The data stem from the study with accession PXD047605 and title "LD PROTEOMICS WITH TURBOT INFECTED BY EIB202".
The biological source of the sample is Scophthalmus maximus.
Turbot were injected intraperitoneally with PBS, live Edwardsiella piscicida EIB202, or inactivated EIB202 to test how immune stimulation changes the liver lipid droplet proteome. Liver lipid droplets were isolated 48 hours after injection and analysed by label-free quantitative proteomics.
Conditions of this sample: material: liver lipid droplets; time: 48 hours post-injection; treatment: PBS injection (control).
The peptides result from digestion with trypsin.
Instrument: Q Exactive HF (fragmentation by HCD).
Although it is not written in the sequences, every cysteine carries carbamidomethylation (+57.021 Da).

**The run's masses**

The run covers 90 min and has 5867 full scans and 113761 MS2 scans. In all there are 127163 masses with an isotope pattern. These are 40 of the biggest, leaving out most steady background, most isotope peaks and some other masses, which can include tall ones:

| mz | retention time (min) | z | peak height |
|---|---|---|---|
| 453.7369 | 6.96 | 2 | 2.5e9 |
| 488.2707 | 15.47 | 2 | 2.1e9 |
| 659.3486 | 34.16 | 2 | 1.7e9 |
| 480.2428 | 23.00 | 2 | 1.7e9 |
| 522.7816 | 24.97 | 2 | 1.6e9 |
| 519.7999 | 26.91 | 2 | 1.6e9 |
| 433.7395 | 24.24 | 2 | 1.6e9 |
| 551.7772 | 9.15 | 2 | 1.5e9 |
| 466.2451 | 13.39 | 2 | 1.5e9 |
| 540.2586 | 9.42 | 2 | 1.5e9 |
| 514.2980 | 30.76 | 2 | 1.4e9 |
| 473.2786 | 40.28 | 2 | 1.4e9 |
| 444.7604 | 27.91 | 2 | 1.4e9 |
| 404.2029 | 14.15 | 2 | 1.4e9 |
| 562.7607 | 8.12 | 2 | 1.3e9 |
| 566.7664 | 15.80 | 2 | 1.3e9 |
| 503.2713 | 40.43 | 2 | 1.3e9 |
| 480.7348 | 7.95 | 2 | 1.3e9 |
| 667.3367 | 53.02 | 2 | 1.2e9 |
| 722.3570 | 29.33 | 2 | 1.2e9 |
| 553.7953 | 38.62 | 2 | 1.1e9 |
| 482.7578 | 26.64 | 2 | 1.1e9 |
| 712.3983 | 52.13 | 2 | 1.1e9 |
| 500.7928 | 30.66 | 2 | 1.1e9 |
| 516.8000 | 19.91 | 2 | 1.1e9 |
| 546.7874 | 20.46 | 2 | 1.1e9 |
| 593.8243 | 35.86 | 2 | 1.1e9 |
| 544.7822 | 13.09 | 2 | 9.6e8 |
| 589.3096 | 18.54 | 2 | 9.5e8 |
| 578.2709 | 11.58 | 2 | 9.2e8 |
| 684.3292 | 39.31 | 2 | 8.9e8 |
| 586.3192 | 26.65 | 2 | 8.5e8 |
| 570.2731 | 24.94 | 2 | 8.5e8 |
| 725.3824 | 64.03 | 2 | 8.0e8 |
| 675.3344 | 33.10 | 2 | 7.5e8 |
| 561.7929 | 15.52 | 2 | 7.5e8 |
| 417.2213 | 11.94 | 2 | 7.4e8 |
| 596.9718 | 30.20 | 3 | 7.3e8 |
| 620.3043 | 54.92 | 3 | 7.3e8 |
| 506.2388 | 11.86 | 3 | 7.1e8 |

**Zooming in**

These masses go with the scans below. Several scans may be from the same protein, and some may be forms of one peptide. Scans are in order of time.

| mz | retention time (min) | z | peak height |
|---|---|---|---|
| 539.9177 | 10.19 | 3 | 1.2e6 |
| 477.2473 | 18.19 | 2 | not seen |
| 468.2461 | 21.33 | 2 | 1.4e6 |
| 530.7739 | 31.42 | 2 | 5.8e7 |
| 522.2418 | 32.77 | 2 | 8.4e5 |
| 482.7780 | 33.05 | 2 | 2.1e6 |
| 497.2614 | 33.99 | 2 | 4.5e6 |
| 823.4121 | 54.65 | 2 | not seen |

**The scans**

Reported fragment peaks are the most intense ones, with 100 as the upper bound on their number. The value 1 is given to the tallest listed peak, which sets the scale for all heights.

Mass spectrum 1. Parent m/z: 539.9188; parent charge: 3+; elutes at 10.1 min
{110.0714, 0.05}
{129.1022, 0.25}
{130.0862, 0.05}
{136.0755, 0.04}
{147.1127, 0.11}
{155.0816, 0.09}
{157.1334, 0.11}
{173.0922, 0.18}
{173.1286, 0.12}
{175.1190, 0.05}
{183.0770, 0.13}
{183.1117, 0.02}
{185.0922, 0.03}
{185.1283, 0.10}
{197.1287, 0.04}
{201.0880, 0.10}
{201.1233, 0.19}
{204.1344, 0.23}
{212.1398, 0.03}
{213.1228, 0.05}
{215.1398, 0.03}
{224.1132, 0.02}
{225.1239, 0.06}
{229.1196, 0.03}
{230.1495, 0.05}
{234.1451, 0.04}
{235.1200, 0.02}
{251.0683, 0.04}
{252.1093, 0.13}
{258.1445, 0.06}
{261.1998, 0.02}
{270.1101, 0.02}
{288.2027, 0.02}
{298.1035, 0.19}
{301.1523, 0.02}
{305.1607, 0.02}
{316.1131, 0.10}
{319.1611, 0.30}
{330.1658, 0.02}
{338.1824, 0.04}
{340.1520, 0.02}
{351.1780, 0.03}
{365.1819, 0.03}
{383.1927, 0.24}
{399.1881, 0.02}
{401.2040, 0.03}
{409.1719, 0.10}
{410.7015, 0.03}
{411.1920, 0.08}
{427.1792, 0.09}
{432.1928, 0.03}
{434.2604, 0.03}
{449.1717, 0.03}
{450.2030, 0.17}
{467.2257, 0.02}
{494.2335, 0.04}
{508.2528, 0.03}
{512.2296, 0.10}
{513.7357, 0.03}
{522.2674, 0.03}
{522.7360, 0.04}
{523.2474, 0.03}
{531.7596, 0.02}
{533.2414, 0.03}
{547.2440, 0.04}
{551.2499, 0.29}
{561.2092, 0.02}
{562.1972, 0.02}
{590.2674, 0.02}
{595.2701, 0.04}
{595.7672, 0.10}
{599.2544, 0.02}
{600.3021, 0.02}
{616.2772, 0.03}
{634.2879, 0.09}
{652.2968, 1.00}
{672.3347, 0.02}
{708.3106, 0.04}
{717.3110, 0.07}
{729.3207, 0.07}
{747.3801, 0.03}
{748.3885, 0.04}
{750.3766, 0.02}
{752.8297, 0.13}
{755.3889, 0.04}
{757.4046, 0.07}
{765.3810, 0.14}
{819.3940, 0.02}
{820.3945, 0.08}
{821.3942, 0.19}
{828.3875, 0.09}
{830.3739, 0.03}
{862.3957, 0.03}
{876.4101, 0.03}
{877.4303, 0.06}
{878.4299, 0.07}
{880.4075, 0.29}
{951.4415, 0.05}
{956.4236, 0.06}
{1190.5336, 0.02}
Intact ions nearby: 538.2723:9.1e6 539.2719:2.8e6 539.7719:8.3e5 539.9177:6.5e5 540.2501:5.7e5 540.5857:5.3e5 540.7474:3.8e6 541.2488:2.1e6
Proposed sequence: LAENPHYEN[Deamidated]DSLSK 80%
Peak assignments: 110.07 = immonium H, 129.10 = y1-H2O, 130.09 = y1-NH3, 136.08 = immonium Y, 147.11 = y1, 157.13 = a2, 185.13 = b2, 234.15 = y2, 411.19 = b4-NH3, 434.26 = y4, 547.24 = y9++, 595.77 = y10++, 708.31 = y12-H2O++, 717.31 = y12++, 752.83 = y13++, 956.42 = y8, 1190.53 = y10

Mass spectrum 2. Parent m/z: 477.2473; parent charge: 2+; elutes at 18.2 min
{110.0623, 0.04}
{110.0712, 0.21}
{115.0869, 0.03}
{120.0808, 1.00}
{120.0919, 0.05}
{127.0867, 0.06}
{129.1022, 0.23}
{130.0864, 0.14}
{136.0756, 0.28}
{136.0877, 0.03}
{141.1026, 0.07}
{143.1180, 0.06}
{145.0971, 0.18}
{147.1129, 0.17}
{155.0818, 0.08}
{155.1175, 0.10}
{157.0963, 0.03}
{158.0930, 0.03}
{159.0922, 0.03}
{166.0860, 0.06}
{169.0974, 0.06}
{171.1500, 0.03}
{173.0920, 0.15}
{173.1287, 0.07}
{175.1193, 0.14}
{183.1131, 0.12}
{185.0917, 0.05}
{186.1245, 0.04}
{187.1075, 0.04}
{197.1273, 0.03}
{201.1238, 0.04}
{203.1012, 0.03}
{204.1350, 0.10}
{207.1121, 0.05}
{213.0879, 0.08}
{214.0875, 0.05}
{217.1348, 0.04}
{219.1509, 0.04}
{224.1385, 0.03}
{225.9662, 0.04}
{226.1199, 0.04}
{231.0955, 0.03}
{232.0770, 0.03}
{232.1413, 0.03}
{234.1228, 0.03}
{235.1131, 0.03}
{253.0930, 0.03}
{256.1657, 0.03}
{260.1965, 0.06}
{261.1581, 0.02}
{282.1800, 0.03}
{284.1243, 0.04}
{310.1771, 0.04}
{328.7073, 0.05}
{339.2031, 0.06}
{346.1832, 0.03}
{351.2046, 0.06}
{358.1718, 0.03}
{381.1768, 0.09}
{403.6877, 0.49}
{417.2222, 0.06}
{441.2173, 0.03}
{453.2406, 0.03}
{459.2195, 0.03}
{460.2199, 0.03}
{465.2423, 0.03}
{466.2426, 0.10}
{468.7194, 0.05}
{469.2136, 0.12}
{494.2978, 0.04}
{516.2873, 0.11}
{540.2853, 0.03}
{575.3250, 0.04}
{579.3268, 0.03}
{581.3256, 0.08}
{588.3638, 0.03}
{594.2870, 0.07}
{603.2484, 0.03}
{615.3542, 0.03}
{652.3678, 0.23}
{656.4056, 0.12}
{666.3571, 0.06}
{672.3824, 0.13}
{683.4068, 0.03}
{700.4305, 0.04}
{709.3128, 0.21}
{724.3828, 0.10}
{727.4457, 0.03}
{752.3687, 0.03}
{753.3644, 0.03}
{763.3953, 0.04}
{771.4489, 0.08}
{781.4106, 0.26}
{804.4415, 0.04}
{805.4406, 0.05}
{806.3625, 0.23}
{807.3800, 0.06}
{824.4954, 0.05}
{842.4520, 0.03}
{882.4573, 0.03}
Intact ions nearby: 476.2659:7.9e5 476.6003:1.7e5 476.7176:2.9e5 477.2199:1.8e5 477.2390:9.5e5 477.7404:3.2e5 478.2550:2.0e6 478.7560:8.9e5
Proposed sequence: ATEASSFLK 90%
Peak assignments: 120.08 = immonium F, 129.10 = y1-H2O, 130.09 = y1-NH3, 145.10 = a2, 147.11 = y1, 155.08 = b2-H2O, 173.09 = b2, 260.20 = y2, 284.12 = b3-H2O, 494.30 = y4, 581.33 = y5, 652.37 = y6, 763.40 = y7-H2O, 781.41 = y7, 807.38 = b8, 882.46 = y8

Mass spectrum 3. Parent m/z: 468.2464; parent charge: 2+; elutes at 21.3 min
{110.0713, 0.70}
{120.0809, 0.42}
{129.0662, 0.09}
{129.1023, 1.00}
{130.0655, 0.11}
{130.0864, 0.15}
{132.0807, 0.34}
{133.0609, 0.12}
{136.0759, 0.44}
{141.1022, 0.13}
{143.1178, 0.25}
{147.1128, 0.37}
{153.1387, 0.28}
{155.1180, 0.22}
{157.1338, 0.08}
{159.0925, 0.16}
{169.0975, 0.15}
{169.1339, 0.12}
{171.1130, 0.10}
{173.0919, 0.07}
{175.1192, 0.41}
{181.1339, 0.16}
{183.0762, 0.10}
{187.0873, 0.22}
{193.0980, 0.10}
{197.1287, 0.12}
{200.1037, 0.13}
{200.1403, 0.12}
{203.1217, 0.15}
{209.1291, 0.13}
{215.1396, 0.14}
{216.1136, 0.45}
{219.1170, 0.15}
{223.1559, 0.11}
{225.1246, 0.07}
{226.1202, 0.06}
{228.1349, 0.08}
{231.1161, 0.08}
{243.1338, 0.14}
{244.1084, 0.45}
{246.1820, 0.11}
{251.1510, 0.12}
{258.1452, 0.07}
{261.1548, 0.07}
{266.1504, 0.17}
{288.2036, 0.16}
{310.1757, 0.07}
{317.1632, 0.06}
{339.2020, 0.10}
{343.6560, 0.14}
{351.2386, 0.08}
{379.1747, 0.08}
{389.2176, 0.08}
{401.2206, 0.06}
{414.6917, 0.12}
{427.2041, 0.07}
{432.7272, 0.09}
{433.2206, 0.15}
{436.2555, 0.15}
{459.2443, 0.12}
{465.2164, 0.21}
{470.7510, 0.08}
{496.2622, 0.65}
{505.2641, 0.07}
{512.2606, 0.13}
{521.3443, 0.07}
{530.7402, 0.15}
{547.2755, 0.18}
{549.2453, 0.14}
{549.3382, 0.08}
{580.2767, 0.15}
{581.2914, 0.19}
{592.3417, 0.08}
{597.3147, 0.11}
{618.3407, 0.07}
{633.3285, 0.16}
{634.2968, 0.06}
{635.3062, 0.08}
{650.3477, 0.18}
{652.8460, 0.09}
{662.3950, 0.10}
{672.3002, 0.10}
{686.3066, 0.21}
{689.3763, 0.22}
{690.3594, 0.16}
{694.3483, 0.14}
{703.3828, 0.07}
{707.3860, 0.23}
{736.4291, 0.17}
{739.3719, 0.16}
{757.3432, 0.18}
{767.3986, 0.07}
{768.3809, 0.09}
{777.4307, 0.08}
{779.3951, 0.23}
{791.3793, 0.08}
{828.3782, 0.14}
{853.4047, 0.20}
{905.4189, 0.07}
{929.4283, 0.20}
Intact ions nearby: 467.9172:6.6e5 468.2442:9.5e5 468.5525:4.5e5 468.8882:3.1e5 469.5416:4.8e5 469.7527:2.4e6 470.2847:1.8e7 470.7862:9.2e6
Proposed sequence: QLFGEDVK 60%
Peak assignments: 120.08 = immonium F, 129.10 = y1-H2O, 130.09 = y1-NH3, 147.11 = y1, 225.12 = b2-NH3, 246.18 = y2, 389.22 = b3, 459.24 = p-H2O++, 547.28 = y5, 672.30 = b6-H2O, 694.35 = y6
Probable co-eluting peptide: GWVMTAAHCVDR (3+, m/z 468.22): 175.12 = y1, 244.11 = b2, 549.25 = y4, 686.31 = y5, 757.34 = y6, 828.38 = y7, 929.43 = y8

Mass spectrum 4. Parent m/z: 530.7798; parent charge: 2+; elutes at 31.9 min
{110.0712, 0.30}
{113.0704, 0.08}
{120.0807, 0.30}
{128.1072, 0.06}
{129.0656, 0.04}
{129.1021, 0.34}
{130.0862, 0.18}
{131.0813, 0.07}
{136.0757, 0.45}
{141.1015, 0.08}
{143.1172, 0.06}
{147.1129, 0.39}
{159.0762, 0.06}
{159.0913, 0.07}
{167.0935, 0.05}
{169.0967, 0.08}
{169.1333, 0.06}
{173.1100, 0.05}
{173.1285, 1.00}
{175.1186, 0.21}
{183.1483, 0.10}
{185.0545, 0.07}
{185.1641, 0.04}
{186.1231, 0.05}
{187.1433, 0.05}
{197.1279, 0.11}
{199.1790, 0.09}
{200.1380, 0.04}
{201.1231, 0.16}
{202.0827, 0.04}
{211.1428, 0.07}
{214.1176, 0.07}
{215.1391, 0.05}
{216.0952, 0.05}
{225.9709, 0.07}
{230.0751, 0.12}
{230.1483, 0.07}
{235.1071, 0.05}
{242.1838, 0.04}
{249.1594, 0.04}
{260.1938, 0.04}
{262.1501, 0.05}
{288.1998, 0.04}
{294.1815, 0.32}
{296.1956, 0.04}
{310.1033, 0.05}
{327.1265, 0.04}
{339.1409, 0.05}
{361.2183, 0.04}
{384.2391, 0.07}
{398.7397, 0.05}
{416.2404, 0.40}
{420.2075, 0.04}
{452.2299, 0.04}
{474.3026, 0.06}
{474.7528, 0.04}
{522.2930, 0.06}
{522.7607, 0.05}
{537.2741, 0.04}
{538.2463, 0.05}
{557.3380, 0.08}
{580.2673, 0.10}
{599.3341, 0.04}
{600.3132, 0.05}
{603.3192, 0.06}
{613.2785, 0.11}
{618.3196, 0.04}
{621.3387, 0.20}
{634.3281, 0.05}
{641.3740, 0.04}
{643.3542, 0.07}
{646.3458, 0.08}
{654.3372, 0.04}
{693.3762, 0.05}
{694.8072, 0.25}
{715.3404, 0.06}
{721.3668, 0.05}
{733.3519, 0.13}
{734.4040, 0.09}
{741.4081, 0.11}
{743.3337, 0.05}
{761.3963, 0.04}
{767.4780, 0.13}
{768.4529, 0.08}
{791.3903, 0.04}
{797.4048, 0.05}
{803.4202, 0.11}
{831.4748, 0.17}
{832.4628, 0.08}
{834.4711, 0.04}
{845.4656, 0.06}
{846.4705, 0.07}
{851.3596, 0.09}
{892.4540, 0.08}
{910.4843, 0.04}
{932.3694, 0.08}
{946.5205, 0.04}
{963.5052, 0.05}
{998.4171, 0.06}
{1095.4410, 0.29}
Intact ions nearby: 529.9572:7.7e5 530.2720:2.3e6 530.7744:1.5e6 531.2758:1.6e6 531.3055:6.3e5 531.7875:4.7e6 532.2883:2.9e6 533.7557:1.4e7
Proposed sequence: DNPIM[Oxidation]LVSR 90%
Peak assignments: 175.12 = y1, 202.08 = a2, 230.08 = b2, 262.15 = y2, 310.10 = b3-NH3, 327.13 = b3, 361.22 = y3, 384.24 = y7-CH4SO++, 416.24 = y7++, 474.30 = y4, 557.34 = y5-CH4SO, 621.34 = y5, 767.48 = y7-CH4SO, 831.47 = y7

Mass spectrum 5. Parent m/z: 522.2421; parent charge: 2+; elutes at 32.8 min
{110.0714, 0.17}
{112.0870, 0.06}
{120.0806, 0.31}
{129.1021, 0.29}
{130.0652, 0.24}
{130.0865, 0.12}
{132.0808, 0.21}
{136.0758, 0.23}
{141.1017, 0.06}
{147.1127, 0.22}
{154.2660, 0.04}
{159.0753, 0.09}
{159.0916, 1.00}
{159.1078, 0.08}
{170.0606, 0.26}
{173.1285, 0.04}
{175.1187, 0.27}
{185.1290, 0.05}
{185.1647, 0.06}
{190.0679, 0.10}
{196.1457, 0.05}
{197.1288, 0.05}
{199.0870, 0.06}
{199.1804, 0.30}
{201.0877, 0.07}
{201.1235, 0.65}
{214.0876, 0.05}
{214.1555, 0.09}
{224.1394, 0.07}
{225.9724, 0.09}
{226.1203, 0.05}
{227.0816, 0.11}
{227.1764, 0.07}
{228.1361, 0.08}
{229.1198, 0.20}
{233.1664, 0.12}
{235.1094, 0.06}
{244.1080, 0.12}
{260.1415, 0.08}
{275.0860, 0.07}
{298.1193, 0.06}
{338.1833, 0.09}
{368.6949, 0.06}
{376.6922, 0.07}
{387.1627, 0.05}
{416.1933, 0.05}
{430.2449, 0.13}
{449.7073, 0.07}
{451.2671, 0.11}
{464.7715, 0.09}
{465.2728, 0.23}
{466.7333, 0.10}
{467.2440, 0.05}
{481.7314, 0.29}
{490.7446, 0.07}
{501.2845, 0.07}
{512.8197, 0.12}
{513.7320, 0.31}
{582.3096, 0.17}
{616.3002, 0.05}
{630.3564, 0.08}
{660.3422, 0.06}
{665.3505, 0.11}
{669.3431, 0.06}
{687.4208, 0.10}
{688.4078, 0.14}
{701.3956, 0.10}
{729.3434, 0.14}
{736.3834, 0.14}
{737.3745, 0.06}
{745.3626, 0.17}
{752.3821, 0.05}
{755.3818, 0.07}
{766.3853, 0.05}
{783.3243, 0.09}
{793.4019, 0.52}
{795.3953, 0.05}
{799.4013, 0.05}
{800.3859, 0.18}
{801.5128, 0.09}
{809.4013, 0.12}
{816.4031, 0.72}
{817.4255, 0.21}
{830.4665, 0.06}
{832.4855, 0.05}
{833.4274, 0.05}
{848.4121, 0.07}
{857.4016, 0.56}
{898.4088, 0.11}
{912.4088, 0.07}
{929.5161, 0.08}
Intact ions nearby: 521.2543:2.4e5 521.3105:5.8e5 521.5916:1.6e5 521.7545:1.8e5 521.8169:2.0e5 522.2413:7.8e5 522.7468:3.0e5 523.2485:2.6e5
Proposed sequence: WGAM[Oxidation]MLYR 95%; or WGAMM[Oxidation]LYR 5%
These differ only in where the modification sits.
Peak assignments (top candidate): 112.09 = immonium R-NH3, 136.08 = immonium Y, 159.09 = immonium W, 175.12 = y1, 244.11 = b2, 338.18 = y2, 451.27 = y3, 513.73 = p-NH3++, 582.31 = y4, 729.34 = y5, 736.38 = y6-CH4SO, 793.40 = y7-CH4SO, 800.39 = y6, 857.40 = y7

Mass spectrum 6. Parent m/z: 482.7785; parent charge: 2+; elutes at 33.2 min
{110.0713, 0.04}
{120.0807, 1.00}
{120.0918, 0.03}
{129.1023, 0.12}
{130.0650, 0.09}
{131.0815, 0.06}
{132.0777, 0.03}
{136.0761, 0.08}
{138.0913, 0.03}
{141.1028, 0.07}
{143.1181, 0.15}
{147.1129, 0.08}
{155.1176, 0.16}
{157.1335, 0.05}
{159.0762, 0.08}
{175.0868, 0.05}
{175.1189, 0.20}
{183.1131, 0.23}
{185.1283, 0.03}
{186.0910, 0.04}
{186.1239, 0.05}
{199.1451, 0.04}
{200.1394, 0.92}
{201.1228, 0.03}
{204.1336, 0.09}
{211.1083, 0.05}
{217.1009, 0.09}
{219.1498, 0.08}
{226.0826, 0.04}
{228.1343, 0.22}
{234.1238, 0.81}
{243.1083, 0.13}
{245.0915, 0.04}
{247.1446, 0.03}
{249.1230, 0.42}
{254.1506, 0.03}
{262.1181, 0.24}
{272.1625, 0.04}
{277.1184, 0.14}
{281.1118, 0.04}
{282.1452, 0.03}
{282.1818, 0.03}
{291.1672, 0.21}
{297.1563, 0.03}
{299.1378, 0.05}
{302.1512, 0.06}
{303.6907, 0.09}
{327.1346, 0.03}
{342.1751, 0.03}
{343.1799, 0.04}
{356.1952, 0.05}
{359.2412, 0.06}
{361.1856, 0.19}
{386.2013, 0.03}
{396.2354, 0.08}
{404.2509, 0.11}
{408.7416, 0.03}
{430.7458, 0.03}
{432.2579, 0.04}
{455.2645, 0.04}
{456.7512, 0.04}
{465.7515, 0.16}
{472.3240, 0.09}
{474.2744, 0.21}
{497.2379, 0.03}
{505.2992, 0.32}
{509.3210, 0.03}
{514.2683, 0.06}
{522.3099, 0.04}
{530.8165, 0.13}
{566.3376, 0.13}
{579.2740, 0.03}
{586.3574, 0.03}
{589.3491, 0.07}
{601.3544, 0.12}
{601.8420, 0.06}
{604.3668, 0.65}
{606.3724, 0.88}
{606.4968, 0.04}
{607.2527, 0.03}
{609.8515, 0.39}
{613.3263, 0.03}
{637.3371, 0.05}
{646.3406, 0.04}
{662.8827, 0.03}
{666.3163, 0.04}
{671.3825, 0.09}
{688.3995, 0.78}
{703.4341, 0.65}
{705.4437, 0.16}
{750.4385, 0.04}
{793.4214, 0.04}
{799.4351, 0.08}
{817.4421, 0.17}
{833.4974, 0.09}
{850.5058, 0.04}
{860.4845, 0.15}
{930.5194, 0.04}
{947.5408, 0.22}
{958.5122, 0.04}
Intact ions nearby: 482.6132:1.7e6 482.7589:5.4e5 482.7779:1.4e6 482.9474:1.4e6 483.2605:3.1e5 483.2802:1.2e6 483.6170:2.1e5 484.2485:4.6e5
Proposed sequence: NFVVTLSGK 99%
Peak assignments: 120.08 = immonium F, 129.10 = y1-H2O, 147.11 = y1, 186.12 = y2-H2O, 204.13 = y2, 234.12 = a2, 245.09 = b2-NH3, 262.12 = b2, 291.17 = y3, 343.18 = b3-H2O, 361.19 = b3, 404.25 = y4, 505.30 = y5, 586.36 = y6-H2O, 604.37 = y6, 703.43 = y7, 850.51 = y8
Probable co-eluting peptide: FESELAIR (2+, m/z 482.76): 175.12 = y1, 277.12 = b2, 359.24 = y3, 472.32 = y4, 688.40 = y6, 817.44 = y7

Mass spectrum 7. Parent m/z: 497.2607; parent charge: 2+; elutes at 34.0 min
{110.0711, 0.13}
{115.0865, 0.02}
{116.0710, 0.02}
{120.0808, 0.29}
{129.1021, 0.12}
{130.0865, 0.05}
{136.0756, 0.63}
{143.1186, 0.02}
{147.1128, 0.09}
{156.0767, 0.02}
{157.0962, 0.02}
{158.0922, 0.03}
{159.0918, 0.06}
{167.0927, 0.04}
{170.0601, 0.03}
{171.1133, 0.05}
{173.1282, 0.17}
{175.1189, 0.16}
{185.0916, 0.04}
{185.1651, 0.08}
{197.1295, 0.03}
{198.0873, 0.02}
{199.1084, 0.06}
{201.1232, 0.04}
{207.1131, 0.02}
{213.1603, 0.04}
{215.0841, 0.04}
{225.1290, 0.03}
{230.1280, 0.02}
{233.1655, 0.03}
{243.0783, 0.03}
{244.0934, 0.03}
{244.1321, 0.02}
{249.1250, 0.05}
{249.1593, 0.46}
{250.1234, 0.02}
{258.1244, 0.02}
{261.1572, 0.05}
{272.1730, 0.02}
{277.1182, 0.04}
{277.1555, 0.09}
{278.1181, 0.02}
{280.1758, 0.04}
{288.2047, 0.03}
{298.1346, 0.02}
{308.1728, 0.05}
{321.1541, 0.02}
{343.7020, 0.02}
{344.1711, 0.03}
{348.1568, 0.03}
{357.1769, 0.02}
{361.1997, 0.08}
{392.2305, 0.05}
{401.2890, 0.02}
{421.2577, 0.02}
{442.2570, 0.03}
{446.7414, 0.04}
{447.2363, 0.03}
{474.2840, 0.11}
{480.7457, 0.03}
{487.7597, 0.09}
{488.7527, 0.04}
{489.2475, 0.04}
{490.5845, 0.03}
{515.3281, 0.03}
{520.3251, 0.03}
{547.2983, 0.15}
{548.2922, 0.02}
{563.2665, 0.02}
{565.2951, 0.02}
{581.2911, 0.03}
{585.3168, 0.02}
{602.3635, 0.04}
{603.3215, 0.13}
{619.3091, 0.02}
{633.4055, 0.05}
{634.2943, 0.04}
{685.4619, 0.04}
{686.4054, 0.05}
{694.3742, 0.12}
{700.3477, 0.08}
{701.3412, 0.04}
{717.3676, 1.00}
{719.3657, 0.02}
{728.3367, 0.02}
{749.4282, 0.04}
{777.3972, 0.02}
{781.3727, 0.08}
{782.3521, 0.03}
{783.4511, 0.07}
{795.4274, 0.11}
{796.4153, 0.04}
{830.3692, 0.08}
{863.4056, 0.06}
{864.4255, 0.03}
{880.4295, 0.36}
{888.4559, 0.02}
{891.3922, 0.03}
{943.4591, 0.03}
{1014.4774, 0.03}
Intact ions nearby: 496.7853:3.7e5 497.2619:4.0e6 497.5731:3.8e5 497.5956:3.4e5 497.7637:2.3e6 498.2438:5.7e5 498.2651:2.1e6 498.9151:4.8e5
Proposed sequence: LYNELWR 98%
Peak assignments: 136.08 = immonium Y, 158.09 = y1-NH3, 159.09 = immonium W, 175.12 = y1, 244.09 = int NE, 249.16 = a2, 277.16 = b2, 344.17 = y2-NH3, 357.18 = int NEL, 361.20 = y2, 474.28 = y3, 488.75 = p-NH3++, 585.32 = y4-H2O, 603.32 = y4, 700.35 = y5-NH3, 717.37 = y5, 863.41 = y6-NH3, 880.43 = y6

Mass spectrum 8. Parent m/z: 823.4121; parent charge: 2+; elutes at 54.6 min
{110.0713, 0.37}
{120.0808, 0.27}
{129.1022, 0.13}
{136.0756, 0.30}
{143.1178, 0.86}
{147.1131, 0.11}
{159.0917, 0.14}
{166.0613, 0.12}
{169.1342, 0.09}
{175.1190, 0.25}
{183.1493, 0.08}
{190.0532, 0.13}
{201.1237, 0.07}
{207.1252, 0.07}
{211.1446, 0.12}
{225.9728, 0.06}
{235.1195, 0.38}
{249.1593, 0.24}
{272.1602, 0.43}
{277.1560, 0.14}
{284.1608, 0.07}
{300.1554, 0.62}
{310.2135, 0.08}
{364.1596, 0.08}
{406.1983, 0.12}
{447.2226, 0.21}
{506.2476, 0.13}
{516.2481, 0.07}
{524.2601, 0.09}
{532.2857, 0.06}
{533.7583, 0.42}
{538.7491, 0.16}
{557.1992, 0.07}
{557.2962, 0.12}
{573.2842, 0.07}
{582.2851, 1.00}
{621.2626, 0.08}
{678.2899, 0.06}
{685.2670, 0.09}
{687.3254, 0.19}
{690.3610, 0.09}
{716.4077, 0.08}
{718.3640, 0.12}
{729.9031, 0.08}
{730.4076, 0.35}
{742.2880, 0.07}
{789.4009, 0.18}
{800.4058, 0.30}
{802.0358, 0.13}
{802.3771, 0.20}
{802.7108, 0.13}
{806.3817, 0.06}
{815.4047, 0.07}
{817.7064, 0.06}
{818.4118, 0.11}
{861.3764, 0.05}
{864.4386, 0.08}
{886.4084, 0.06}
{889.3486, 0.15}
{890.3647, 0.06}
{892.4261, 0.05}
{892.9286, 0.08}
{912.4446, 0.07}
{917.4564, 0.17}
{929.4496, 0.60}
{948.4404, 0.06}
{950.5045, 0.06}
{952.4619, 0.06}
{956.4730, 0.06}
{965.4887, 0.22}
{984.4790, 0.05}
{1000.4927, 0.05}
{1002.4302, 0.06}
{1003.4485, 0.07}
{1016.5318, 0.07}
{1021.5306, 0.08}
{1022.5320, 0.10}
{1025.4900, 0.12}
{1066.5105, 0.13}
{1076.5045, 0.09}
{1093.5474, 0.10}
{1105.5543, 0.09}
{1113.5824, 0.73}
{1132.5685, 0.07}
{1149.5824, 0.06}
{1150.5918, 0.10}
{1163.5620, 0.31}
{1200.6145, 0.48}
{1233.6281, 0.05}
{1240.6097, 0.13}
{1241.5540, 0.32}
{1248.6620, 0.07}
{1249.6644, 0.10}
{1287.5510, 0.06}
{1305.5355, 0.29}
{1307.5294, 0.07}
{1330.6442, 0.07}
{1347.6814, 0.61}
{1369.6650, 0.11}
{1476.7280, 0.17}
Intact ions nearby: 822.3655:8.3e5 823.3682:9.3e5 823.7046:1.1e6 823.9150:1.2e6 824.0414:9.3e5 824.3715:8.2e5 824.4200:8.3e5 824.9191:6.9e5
Proposed sequence: IYEFQFQAITEEK 90%
Peak assignments: 120.08 = immonium F, 129.10 = y1-H2O, 136.08 = immonium Y, 147.11 = y1, 249.16 = a2, 277.16 = b2, 406.20 = b3, 506.25 = y4, 690.36 = y6, 800.41 = y7-H2O, 818.41 = y7, 965.49 = y8, 1076.50 = y9-NH3, 1093.55 = y9, 1240.61 = y10, 1369.67 = y11

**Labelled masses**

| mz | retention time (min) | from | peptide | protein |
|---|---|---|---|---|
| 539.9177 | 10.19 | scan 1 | LAENPHYEN[Deamidated]DSLSK (uncertain) | MDA5, if the peptide is right |
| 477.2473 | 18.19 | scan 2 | ATEASSFLK | cog5 |
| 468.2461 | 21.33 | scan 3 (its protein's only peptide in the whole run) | QLFGEDVK (uncertain) | narfl, if the peptide is right (rests on one peptide) |
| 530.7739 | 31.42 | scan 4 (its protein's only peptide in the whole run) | DNPIM[Oxidation]LVSR | Serine/threonine-protein kinase TBK1 (A0A6A4S2Y2) (rests on one peptide) |
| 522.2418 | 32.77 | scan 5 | WGAM[Oxidation]MLYR (site uncertain) | MDA5 |
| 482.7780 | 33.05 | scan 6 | NFVVTLSGK | MDA5 |
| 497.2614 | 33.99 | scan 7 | LYNELWR | cog5 |
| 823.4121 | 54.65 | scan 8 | IYEFQFQAITEEK | MDA5 |

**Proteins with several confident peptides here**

- Scans 2 and 7: 2 peptides of Conserved oligomeric Golgi complex subunit 5 (cog5, A0A8D3AYE7). These scans cover residues 349-357 and 370-376 of its 814 residues.
- Scans 5, 6 and 8: 3 peptides of RNA helicase (MDA5, A0A4P8DXK7). These scans cover residues 831-843, 928-935 and 946-954 of its 996 residues. Scan 1 may belong here too.